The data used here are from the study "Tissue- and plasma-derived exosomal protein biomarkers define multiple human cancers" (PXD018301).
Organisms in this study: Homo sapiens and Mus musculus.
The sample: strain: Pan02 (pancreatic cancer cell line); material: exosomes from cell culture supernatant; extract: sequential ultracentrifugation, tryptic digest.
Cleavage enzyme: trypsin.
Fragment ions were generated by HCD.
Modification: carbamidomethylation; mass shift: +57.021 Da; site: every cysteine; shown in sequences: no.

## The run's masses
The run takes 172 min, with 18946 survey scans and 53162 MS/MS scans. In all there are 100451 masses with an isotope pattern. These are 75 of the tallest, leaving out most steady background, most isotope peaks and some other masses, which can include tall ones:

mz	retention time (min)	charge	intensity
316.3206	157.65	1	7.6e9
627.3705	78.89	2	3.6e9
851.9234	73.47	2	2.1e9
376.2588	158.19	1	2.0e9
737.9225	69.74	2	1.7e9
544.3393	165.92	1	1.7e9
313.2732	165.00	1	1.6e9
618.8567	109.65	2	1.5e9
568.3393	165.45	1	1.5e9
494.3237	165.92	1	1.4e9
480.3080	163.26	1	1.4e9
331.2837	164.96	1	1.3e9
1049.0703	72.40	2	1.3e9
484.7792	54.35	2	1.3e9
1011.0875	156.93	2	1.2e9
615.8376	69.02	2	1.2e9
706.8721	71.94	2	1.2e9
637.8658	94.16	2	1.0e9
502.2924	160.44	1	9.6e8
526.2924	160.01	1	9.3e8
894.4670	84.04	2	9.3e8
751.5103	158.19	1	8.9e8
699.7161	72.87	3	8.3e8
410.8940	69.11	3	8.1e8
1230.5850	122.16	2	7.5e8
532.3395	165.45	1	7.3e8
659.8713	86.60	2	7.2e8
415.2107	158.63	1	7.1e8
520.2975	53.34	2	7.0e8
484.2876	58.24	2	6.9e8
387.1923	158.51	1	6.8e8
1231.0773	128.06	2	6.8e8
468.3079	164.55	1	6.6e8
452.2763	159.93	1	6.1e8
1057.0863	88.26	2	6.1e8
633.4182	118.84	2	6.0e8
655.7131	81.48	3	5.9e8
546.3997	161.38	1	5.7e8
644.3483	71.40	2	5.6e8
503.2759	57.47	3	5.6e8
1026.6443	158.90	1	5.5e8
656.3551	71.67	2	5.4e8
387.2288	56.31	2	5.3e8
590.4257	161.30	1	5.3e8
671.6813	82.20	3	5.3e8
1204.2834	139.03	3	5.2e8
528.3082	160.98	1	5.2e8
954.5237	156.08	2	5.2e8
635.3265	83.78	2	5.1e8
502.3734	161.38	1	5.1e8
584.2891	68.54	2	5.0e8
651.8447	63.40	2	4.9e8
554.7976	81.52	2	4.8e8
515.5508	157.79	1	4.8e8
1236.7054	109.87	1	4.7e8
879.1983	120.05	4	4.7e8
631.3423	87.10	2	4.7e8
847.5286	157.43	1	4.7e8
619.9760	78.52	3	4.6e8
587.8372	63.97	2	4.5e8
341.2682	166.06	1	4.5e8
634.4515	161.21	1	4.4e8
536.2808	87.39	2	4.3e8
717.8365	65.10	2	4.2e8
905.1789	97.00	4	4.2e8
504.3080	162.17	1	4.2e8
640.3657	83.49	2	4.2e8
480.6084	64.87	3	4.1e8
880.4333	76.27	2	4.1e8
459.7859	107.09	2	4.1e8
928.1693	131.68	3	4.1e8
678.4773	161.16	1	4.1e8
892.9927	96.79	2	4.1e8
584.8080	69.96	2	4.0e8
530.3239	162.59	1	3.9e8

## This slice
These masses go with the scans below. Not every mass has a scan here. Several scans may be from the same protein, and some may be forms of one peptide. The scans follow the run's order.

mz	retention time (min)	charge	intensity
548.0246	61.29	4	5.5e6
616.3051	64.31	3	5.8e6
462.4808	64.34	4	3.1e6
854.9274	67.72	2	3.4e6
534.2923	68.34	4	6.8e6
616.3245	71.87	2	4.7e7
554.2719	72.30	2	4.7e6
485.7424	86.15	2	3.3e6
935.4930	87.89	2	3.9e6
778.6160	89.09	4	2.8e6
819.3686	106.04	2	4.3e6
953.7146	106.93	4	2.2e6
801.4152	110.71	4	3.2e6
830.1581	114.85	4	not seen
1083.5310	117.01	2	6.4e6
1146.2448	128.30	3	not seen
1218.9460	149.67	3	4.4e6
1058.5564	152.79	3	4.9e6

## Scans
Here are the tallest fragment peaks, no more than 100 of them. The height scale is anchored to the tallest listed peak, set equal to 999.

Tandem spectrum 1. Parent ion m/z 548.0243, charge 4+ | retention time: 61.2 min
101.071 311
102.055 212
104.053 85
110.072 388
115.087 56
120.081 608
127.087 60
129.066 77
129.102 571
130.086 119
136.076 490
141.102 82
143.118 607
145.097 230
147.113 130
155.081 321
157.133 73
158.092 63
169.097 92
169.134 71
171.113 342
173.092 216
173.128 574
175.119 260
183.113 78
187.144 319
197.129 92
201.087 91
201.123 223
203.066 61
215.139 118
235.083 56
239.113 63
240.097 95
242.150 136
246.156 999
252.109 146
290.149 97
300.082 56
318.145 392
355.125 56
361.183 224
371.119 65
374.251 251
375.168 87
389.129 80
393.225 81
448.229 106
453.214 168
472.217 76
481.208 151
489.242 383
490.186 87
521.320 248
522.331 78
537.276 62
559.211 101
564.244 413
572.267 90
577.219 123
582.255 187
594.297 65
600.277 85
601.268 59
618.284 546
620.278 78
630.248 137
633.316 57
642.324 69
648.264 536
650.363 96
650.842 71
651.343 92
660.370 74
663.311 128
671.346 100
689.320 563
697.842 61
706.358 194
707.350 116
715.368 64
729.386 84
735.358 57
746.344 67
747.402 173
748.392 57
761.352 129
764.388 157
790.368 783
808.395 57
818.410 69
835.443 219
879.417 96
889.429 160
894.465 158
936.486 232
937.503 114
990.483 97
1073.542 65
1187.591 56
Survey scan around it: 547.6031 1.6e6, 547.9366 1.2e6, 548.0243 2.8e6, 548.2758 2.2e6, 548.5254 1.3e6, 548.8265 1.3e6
Matched peaks:
mz,ion
147.113,y1
374.251,y3
521.320,y4
650.363,y5
835.443,y7
936.486,y8
1073.542,y9
537.276,y9²⁺
1187.591,y10
594.297,y10²⁺
650.842,y11²⁺
375.168,b3
577.219,b5
648.264,b6
761.352,b7
129.102,y1-H2O
130.086,y1-NH3
818.410,y7-NH3
642.324,y11-NH3²⁺
706.358,y12-NH3²⁺
559.211,b5-H2O
630.248,b6-H2O
389.129,internal-DDSA
101.071,Imm-Q
102.055,Imm-E
104.053,Imm-M
110.072,Imm-H
120.081,Imm-F
651.343,y11²⁺ 13C
Assignment: KMDDSALQLNHTANEFARK
Est. probability: 0.99
Source protein: Sorting nexin-18 (Snx18, Q91ZR2)

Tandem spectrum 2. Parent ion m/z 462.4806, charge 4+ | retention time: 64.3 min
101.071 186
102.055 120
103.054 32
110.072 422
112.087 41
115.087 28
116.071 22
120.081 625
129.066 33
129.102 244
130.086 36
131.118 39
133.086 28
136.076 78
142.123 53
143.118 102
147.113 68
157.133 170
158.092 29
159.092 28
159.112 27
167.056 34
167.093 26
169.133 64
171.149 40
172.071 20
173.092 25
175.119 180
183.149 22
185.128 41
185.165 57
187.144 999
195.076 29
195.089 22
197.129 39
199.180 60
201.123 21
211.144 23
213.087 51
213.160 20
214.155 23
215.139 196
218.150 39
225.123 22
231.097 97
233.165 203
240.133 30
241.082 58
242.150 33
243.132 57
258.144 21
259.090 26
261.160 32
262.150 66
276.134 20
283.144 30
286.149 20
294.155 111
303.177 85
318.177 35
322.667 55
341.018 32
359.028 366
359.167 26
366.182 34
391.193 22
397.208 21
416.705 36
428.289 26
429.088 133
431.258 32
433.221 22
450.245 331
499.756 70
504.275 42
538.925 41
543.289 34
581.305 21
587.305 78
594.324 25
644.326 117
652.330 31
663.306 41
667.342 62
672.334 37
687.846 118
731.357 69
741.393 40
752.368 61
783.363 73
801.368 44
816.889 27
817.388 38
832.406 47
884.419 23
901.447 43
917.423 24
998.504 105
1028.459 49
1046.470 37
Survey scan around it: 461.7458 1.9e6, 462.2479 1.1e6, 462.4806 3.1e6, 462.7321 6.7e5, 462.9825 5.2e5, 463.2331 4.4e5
Matched peaks:
mz,ion
175.119,y1
303.177,y2
450.245,y3
587.305,y4
294.155,y4²⁺
644.326,y5
322.667,y5²⁺
731.357,y6
366.182,y6²⁺
832.406,y7
416.705,y7²⁺
652.330,y11²⁺
687.846,y12²⁺
752.368,y13²⁺
816.889,y14²⁺
215.139,b2
158.092,y1-NH3
286.149,y2-NH3
433.221,y3-NH3
197.129,b2-H2O
187.144,a2
157.133,internal-AI-CO
167.093,internal-GH-CO
185.128,internal-AI
195.089,internal-GH
225.123,internal-LE-H2O
231.097,internal-EE-CO
241.082,internal-EE-H2O
243.132,internal-LE
259.090,internal-EE
276.134,internal-FQ
359.167,internal-RSD
101.071,Imm-Q
102.055,Imm-E
110.072,Imm-H
112.087,Imm-R-NH3
120.081,Imm-F
817.388,y14²⁺ 13C
Assignment: TLEEAIRSDTSGHFQR
Est. probability: 0.99
Source protein: Annexin A11 (Anxa11, P97384)

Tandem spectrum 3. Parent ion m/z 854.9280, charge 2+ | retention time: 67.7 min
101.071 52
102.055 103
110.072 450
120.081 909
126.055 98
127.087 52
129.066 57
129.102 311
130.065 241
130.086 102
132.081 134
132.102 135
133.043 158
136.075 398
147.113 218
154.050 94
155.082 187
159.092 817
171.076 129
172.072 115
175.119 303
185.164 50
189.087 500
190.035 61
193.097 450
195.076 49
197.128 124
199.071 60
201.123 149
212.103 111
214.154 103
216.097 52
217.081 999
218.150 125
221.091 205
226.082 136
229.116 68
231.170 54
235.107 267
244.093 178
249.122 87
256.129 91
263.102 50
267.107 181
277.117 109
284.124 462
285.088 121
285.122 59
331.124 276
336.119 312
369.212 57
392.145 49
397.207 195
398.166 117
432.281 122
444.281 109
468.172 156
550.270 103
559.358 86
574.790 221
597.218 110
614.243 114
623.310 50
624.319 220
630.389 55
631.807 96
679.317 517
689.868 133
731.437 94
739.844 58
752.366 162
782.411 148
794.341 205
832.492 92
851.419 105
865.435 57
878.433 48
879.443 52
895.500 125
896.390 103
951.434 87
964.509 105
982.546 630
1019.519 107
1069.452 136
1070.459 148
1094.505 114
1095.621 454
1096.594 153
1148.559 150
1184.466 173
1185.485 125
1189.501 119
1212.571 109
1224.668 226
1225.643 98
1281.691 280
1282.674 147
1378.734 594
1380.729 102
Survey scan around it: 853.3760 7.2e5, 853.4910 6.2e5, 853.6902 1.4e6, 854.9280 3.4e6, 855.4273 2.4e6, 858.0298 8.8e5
Matched peaks:
mz,ion
132.102,y1
231.170,y2
782.411,y6
895.500,y7
982.546,y8
1095.621,y9
1224.668,y10
1281.691,y11
1378.734,y12
689.868,y12²⁺
217.081,b2
331.124,b3
614.243,b6
1212.571,b11
739.844,b13²⁺
964.509,y8-H2O
199.071,b2-H2O
468.172,b5-NH3
597.218,b6-NH3
189.087,a2
284.124,internal-PGE
397.207,internal-PGEI
398.166,internal-ENPG
102.055,Imm-E
110.072,Imm-H
Assignment: SENPGEISLREHEVL
Est. probability: 0.99
Source protein: Sorting nexin-18 (Snx18, Q91ZR2)

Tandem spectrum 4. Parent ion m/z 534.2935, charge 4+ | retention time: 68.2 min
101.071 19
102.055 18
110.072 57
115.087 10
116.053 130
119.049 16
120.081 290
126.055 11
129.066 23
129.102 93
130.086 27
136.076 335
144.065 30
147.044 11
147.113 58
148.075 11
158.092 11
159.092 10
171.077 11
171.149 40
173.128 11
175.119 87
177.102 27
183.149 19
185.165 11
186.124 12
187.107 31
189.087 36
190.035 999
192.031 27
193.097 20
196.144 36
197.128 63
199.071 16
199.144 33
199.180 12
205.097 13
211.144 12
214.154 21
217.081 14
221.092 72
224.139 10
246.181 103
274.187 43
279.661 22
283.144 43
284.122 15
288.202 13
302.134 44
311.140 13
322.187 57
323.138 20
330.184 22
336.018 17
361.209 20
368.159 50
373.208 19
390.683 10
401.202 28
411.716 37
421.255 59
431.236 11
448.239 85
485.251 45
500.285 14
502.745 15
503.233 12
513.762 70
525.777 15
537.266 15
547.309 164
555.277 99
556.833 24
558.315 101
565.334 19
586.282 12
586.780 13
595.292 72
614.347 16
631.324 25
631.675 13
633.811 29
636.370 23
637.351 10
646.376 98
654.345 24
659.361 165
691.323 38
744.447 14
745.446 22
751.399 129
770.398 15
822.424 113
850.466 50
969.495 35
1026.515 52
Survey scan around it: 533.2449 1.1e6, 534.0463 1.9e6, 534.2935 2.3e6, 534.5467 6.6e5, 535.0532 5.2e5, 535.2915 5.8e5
Matched peaks:
mz,ion
175.119,y1
274.187,y2
556.833,y9²⁺
614.347,y10²⁺
158.092,y1-NH3
770.398,y6-NH3
224.139,b2-H2O
502.745,b8-NH3²⁺
101.071,a1
214.154,a2
102.055,Imm-E
110.072,Imm-H
Assignment: QILEREHDLVLPMREVR via the M+1 peak
Est. probability: 0.60
Other candidates: another sequence or form, probability 0.40
Source protein: Fatty acid synthase (Fasn, P19096), if the peptide is right

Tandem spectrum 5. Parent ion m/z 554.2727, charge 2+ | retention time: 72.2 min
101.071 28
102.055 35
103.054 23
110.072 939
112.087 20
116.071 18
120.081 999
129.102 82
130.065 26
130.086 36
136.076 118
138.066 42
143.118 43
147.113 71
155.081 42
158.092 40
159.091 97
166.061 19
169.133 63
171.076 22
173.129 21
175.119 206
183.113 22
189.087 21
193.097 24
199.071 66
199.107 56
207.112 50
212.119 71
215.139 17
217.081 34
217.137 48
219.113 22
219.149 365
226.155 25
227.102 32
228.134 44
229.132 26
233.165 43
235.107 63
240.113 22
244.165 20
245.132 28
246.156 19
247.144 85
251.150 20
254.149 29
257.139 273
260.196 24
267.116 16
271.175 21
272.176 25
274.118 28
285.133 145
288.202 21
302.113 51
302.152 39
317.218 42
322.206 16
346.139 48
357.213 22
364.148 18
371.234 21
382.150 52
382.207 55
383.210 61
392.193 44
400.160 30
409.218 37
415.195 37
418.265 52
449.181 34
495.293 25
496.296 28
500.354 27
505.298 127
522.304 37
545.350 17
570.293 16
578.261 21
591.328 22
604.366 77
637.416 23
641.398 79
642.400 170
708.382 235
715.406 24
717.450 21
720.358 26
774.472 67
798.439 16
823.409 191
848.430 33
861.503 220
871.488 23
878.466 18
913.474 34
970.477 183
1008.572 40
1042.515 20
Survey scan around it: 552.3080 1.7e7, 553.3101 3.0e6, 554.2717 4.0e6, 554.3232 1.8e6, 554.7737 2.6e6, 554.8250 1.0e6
Matched peaks:
mz,ion
175.119,y1
246.156,y2
409.218,y3
522.304,y4
708.382,y5
823.409,y6
970.477,y7
285.133,b2
400.160,b3
158.092,y1-NH3
229.132,y2-NH3
392.193,y3-NH3
382.150,b3-H2O
257.139,a2
207.112,internal-YA-CO
235.107,internal-YA
274.118,internal-DW-CO
302.113,internal-DW
415.195,internal-DWL
449.181,internal-FDW
578.261,internal-DWLY
110.072,Imm-H
112.087,Imm-R-NH3
120.081,Imm-F
136.076,Imm-Y
159.091,Imm-W
Assignment: HFDWLYAR
Est. probability: 0.99
Source protein: Sorting nexin-18 (Snx18, Q91ZR2)

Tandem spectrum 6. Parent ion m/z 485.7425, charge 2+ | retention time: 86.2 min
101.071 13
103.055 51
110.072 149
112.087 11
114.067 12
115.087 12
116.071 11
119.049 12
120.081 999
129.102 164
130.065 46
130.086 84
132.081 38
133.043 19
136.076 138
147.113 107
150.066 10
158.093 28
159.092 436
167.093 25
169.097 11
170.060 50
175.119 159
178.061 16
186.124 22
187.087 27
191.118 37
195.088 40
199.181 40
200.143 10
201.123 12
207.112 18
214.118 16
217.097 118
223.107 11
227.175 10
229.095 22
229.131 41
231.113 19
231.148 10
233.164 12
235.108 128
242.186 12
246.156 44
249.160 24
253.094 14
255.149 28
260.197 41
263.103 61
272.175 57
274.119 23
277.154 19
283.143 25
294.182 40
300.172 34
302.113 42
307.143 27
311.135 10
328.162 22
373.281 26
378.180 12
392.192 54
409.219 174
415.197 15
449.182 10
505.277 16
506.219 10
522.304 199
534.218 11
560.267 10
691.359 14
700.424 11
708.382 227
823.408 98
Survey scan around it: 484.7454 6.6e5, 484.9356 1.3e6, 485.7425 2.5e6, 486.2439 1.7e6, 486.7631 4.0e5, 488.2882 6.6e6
Relative to scan 5, the neutral mass is about 137.06 Da lighter. Recurring here: that scan's y1, y2, y3, y4, y5 and y6. Shifted by that mass: that scan's b3 to 263.103 (b2 here).
Matched peaks:
mz,ion
175.119,y1
246.156,y2
409.219,y3
522.304,y4
708.382,y5
823.408,y6
263.103,b2
449.182,b3
158.093,y1-NH3
229.131,y2-NH3
392.192,y3-NH3
505.277,y4-NH3
691.359,y5-NH3
235.108,a2
249.160,internal-LY-CO
272.175,internal-WL-CO
274.119,internal-DW-CO
277.154,internal-LY
300.172,internal-WL
302.113,internal-DW
415.197,internal-DWL
112.087,Imm-R-NH3
120.081,Imm-F
136.076,Imm-Y
159.092,Imm-W
Assignment: FDWLYAR
Est. probability: 0.99
Source protein: Sorting nexin-18 (Snx18, Q91ZR2)

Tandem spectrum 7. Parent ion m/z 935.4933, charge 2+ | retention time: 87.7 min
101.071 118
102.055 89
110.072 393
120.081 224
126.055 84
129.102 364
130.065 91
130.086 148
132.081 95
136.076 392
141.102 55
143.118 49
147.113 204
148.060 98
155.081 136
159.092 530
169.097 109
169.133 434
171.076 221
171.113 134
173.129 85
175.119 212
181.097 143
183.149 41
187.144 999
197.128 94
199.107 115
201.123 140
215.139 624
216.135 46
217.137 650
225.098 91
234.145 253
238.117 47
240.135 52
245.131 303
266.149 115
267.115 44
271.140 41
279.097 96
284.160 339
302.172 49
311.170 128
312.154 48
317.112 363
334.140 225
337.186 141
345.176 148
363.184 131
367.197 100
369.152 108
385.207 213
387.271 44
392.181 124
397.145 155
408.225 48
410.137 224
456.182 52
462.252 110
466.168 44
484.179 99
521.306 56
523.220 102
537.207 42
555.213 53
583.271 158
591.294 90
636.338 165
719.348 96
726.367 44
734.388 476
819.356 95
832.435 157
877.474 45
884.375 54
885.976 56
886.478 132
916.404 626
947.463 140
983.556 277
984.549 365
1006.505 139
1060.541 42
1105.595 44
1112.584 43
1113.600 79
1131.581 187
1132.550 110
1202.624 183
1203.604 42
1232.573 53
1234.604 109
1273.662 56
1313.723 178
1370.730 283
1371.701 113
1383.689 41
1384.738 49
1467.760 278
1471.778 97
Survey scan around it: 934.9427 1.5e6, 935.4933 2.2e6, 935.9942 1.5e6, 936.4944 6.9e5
Matched peaks:
mz,ion
147.113,y1
234.145,y2
363.184,y3
462.252,y4
591.294,y5
719.348,y6
832.435,y7
947.463,y8
1060.541,y9
1131.581,y10
1202.624,y11
1273.662,y12
1370.730,y13
1467.760,y14
734.388,y14²⁺
215.139,b2
302.172,b3
129.102,y1-H2O
130.086,y1-NH3
216.135,y2-H2O
345.176,y3-H2O
1113.600,y10-H2O
197.128,b2-H2O
284.160,b3-H2O
385.207,b4-H2O
187.144,a2
240.135,internal-PAA
266.149,internal-PPA
311.170,internal-PAAA
337.186,internal-PPAA
367.197,internal-TPPA
408.225,internal-PPAAA
521.306,internal-PPAAAL
101.071,Imm-Q
102.055,Imm-E
Assignment: TLSTPPAAALDLQEVESK
Est. probability: 0.99
Source protein: Sorting nexin-18 (Snx18, Q91ZR2)

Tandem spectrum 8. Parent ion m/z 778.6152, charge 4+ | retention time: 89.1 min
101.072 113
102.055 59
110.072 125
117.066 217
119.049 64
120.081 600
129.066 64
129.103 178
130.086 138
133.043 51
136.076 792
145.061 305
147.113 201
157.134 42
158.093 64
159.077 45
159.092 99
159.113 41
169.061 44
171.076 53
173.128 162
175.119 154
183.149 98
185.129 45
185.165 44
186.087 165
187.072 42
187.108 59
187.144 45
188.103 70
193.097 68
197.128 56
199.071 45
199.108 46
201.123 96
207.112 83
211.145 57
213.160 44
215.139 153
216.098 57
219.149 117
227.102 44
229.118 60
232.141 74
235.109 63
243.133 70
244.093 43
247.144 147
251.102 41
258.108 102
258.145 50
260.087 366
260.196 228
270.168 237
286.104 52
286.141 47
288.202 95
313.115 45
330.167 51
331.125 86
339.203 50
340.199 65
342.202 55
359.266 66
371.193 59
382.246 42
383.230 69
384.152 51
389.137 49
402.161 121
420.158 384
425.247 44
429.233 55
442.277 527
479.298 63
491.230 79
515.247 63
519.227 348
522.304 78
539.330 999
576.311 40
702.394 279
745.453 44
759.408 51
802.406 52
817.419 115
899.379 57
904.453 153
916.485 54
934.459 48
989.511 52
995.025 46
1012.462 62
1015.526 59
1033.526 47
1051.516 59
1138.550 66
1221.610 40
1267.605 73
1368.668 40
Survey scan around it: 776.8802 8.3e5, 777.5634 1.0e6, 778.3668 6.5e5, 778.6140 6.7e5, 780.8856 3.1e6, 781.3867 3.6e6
Matched peaks: -
Assignment: no confident match

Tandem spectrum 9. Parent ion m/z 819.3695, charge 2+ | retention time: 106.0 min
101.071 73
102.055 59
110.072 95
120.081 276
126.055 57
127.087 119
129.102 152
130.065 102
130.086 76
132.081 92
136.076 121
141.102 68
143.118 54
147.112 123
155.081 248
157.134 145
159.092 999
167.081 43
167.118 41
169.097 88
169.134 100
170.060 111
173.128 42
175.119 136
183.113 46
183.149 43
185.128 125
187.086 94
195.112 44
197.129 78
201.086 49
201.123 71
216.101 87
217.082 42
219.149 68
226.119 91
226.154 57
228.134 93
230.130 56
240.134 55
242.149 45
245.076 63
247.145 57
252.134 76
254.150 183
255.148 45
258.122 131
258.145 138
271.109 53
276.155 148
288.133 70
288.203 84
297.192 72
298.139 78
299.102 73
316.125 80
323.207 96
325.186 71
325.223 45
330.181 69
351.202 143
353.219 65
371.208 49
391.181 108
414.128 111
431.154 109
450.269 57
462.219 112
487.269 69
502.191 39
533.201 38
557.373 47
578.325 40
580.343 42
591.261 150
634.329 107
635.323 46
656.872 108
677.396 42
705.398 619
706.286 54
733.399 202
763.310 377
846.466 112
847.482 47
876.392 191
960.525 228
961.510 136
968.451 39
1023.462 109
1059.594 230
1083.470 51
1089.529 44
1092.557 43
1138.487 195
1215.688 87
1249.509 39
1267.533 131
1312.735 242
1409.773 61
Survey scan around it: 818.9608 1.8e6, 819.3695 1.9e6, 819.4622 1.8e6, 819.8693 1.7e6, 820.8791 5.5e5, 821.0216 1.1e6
Matched peaks:
mz,ion
147.112,y1
276.155,y2
391.181,y3
462.219,y4
591.261,y5
706.286,y6
763.310,y7
876.392,y8
1023.462,y9
1138.487,y10
1267.533,y11
185.128,b2
371.208,b3
129.102,y1-H2O
130.086,y1-NH3
258.145,y2-H2O
1249.509,y11-H2O
167.118,b2-H2O
157.134,a2
431.154,internal-WED
502.191,internal-AWED
102.055,Imm-E
120.081,Imm-F
159.092,Imm-W
Assignment: IAWEDFLGDEADEK
Est. probability: 0.99
Source protein: Claudin domain-containing protein 1 (Cldnd1, Q9CQX5)

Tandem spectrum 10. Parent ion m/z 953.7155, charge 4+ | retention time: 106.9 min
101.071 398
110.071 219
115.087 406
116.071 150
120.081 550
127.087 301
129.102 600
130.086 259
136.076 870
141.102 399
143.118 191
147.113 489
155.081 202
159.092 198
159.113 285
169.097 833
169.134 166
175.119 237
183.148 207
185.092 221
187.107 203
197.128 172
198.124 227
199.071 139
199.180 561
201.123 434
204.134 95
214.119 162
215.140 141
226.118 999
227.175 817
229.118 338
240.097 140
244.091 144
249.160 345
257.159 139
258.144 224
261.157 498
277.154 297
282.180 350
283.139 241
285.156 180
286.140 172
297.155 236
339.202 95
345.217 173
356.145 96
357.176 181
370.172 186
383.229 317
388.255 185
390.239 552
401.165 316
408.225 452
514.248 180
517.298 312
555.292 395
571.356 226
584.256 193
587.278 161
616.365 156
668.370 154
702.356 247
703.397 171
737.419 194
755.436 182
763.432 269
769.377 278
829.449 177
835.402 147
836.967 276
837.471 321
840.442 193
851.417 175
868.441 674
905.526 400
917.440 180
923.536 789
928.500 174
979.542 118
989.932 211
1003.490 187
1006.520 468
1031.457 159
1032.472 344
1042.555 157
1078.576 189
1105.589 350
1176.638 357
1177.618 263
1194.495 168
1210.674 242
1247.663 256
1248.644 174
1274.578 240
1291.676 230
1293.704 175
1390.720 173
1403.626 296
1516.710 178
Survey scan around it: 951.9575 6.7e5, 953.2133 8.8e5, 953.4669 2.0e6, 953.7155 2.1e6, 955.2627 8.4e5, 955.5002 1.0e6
Matched peaks:
mz,ion
147.113,y1
388.255,y3
517.298,y4
616.365,y5
763.432,y6
1006.520,y8
1105.589,y9
1247.663,y11
769.377,b7
868.441,b8
129.102,y1-H2O
130.086,y1-NH3
851.417,b8-NH3
1031.457,b19-H2O²⁺
101.071,a1
226.118,internal-PAG
258.144,internal-ISG
283.139,internal-GPQ
285.156,internal-AVN
297.155,internal-PQA
357.176,internal-VEQ
370.172,internal-SGPQ
110.071,Imm-H
120.081,Imm-F
Assignment: QRCPAGVVPACHNSEDTVTISGPQAAVNEFVEQLK via the M+3 peak
Est. probability: 0.85
Other candidates: another sequence or form, probability 0.15
Source protein: Fatty acid synthase (Fasn, P19096)

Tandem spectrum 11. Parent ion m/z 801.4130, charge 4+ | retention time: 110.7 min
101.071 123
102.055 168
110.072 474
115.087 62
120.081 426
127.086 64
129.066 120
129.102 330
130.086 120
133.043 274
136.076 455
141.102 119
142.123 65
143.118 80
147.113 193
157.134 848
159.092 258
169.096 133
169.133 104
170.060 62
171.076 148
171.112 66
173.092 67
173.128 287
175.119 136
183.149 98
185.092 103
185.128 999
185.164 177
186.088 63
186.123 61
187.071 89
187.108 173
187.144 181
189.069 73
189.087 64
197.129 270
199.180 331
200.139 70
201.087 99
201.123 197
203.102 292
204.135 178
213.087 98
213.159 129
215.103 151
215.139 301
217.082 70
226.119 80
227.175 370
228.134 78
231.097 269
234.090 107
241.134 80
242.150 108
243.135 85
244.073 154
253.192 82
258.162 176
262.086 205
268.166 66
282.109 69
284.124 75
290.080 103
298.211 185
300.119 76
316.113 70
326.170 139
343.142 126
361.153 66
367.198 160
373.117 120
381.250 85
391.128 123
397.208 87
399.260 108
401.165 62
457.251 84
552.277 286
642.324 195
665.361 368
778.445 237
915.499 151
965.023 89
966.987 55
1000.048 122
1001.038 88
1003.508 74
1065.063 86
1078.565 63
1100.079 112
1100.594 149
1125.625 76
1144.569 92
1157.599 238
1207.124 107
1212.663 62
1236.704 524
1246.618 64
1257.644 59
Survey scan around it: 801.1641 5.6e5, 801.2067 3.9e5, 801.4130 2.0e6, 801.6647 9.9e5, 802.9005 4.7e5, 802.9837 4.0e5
Matched peaks:
mz,ion
147.113,y1
204.135,y2
367.198,y3
552.277,y5
665.361,y6
778.445,y7
915.499,y8
1212.663,y11
1000.048,y18²⁺
1100.079,y20²⁺
1157.599,y21²⁺
1207.124,y22²⁺
1257.644,y23²⁺
185.128,b2
298.211,b3
399.260,b4
129.102,y1-H2O
130.086,y1-NH3
186.123,y2-H2O
187.108,y2-NH3
381.250,b4-H2O
157.134,a2
316.113,internal-DAE
343.142,internal-CTV-H2O
361.153,internal-CTV
373.117,internal-TEC-H2O
391.128,internal-TEC
101.071,Imm-Q
102.055,Imm-E
110.072,Imm-H
120.081,Imm-F
133.043,Imm-C(cam)
136.076,Imm-Y
Assignment: ALLTECTVDAEAFNLRGQSPLHILGQYGK via the M+1 peak
Est. probability: 0.98
Source protein: Rabankyrin-5 (Ankfy1, Q810B6)

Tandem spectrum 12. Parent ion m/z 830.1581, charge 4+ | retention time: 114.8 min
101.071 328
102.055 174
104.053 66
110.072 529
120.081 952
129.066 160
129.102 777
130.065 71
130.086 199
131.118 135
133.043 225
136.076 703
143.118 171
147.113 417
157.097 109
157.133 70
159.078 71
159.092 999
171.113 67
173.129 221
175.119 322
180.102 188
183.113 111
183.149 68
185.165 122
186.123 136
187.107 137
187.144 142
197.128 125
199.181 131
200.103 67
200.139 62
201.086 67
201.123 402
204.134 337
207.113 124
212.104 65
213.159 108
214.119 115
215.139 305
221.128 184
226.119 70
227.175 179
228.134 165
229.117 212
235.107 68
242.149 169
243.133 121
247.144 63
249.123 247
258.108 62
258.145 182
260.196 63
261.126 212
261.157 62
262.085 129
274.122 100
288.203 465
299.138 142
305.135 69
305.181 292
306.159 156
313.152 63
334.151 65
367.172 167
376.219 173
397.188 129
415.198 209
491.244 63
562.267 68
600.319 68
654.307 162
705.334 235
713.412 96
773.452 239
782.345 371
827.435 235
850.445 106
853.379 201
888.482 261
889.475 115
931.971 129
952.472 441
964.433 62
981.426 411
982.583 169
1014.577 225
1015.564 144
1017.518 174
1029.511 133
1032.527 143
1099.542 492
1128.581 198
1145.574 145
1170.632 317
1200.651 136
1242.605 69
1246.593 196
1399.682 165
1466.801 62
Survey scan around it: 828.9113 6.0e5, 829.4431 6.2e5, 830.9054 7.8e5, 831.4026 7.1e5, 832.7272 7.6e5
Matched peaks:
mz,ion
147.113,y1
204.134,y2
305.181,y3
376.219,y4
850.445,y15²⁺
931.971,y16²⁺
367.172,b3
782.345,b8
853.379,b9
129.102,y1-H2O
130.086,y1-NH3
186.123,y2-H2O
187.107,y2-NH3
180.102,y4-NH3²⁺
313.152,internal-QPS
101.071,Imm-Q
104.053,Imm-M
110.072,Imm-H
120.081,Imm-F
133.043,Imm-C(cam)
136.076,Imm-Y
Assignment: HTQPSSSGAQLCTVYYASLNFRDIMLATGK via the M+1 peak
Est. probability: 0.90
Source protein: Fatty acid synthase (Fasn, P19096)

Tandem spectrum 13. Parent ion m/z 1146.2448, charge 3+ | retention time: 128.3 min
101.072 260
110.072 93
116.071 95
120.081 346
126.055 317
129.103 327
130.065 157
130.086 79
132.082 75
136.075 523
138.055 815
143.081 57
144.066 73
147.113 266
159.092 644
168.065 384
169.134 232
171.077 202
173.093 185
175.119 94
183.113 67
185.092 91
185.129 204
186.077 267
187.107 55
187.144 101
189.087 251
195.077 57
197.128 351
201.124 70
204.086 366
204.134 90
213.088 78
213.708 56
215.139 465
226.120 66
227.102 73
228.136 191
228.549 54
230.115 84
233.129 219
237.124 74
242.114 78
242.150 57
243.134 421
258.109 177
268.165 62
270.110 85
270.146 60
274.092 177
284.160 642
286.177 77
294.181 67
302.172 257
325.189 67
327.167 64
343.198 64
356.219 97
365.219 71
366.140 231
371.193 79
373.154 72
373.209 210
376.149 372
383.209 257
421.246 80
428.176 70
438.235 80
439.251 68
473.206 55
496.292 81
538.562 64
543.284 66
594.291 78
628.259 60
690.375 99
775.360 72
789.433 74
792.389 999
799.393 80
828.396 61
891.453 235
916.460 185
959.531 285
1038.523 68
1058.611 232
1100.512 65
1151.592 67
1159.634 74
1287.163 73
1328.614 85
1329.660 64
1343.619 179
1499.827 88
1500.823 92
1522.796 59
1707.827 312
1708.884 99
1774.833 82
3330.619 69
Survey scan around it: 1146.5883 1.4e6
Matched peaks:
mz,ion
147.113,y1
690.375,y5
789.433,y6
959.531,y8
1058.611,y9
1499.827,y14
1287.163,y23²⁺
189.087,b2
302.172,b3
373.209,b4
129.103,y1-H2O
130.086,y1-NH3
3330.619,y31-H2O
171.077,b2-H2O
284.160,b3-H2O
543.284,b6-H2O
268.165,internal-TLA-H2O
286.177,internal-TLA
325.189,internal-QPV
343.198,internal-SGVV
383.209,internal-PVW
496.292,internal-PVWL
101.072,Imm-Q
159.092,Imm-W
1500.823,y14 13C
Assignment: STLATSSSQPVWLTAMDCPTSGVVGLVNCLRK via the M+1 peak
Est. probability: 0.90
Source protein: Fatty acid synthase (Fasn, P19096)

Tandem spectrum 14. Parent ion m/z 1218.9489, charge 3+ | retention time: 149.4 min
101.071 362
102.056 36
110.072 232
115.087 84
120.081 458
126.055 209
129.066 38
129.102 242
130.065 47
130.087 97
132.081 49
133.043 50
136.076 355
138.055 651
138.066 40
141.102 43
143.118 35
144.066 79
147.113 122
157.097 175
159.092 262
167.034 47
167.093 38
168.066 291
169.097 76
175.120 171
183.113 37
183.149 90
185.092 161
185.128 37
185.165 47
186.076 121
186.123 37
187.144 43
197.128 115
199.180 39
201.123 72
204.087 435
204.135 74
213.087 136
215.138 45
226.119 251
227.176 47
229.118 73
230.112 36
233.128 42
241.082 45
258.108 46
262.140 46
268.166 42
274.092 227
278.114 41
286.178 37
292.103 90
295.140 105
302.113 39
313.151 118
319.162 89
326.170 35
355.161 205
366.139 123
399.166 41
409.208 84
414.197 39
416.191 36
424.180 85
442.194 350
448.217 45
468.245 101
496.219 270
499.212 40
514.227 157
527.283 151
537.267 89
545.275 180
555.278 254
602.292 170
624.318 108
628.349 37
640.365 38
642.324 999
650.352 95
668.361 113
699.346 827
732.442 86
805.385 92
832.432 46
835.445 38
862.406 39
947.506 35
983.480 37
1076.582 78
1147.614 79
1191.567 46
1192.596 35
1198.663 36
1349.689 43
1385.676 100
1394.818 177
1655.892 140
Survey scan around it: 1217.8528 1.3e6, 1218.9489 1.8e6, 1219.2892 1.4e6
Matched peaks: -
Assignment: unassigned

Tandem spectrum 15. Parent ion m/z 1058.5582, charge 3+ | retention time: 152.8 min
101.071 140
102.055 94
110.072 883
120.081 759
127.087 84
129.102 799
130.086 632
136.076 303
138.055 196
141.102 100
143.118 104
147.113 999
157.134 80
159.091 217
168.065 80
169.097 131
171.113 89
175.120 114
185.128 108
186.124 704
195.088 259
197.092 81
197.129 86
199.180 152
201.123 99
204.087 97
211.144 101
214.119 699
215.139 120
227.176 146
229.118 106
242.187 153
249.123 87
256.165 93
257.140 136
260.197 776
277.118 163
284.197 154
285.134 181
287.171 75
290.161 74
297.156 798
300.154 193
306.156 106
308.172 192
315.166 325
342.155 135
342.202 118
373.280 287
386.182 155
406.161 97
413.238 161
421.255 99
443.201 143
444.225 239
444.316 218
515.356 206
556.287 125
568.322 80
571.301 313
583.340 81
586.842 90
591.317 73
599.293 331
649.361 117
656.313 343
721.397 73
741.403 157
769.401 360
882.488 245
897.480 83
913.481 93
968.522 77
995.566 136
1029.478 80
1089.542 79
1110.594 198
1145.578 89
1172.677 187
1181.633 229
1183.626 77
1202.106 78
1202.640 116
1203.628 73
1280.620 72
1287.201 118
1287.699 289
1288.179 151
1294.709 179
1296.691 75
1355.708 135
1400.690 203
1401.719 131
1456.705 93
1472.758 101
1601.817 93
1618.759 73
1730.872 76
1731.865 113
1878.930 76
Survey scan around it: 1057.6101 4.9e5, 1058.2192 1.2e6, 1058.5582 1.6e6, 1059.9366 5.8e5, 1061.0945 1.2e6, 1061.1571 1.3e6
Matched peaks:
mz,ion
147.113,y1
260.197,y2
373.280,y3
444.316,y4
515.356,y5
1172.677,y10
586.842,y10²⁺
1287.699,y11
1601.817,y14
1730.872,y15
1145.578,y20²⁺
1287.201,y23²⁺
1355.708,y24²⁺
214.119,b2
315.166,b3
599.293,b5
300.154,b5²⁺
656.313,b6
769.401,b7
882.488,b8
995.566,b9
1110.594,b10
1181.633,b11
591.317,b11²⁺
1294.709,b12
721.397,b13²⁺
129.102,y1-H2O
130.086,y1-NH3
242.187,y2-H2O
197.092,b2-NH3
297.156,b3-H2O
444.225,b4-H2O
186.124,a2
287.171,a3
571.301,a5
741.403,a7
143.118,internal-GI-CO
157.134,internal-AL-CO
171.113,internal-GI
185.128,internal-AL
195.088,internal-HG
199.180,internal-IL-CO
201.123,internal-VT
227.176,internal-IL
229.118,internal-LD
249.123,internal-TF
256.165,internal-AAL
257.140,internal-FH-CO
277.118,internal-FE
284.197,internal-GIL
285.134,internal-FH
308.172,internal-HGI
342.155,internal-FHG
342.202,internal-LLD
386.182,internal-TFH
406.161,internal-FEE
413.238,internal-LLDA
421.255,internal-HGIL
443.201,internal-TFHG
102.055,Imm-E
110.072,Imm-H
120.081,Imm-F
159.091,Imm-W
1731.865,y15 13C
Assignment: NVTFHGILLDALFEEANDSWREVAALLK via the M+2 peak
Est. probability: 0.99
Source protein: Fatty acid synthase (Fasn, P19096)

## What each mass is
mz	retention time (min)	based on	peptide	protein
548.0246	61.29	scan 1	KMDDSALQLNHTANEFARK	Snx18
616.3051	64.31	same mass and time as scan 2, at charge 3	TLEEAIRSDTSGHFQR	Anxa11
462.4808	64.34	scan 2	TLEEAIRSDTSGHFQR	Anxa11
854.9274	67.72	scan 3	SENPGEISLREHEVL	Snx18
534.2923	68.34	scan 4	QILEREHDLVLPMREVR via the M+1 peak (uncertain)	Fasn, if the peptide is right
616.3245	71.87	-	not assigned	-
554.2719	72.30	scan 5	HFDWLYAR	Snx18
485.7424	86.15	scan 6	FDWLYAR	Snx18
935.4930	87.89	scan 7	TLSTPPAAALDLQEVESK	Snx18
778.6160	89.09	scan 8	not assigned	-
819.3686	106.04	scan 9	IAWEDFLGDEADEK	Cldnd1
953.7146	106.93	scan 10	QRCPAGVVPACHNSEDTVTISGPQAAVNEFVEQLK via the M+3 peak	Fasn
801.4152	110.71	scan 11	ALLTECTVDAEAFNLRGQSPLHILGQYGK via the M+1 peak	Ankfy1
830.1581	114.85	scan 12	HTQPSSSGAQLCTVYYASLNFRDIMLATGK via the M+1 peak	Fasn
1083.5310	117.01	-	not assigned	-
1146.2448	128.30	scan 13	STLATSSSQPVWLTAMDCPTSGVVGLVNCLRK via the M+1 peak	Fasn
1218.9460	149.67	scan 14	not assigned	-
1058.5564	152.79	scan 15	NVTFHGILLDALFEEANDSWREVAALLK via the M+2 peak	Fasn

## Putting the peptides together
- Scans 1, 3, 5, 6 and 7: 5 peptides of Sorting nexin-18 (Snx18, Q91ZR2). These scans cover residues 13-27, 305-312, 400-417 and 427-445 of its 614 residues.
- Scans 10, 12, 13 and 15: 4 peptides of Fatty acid synthase (Fasn, P19096). These scans cover residues 632-666, 1424-1455, 1546-1575 and 1781-1808 of its 2504 residues. Scan 4 may belong here too.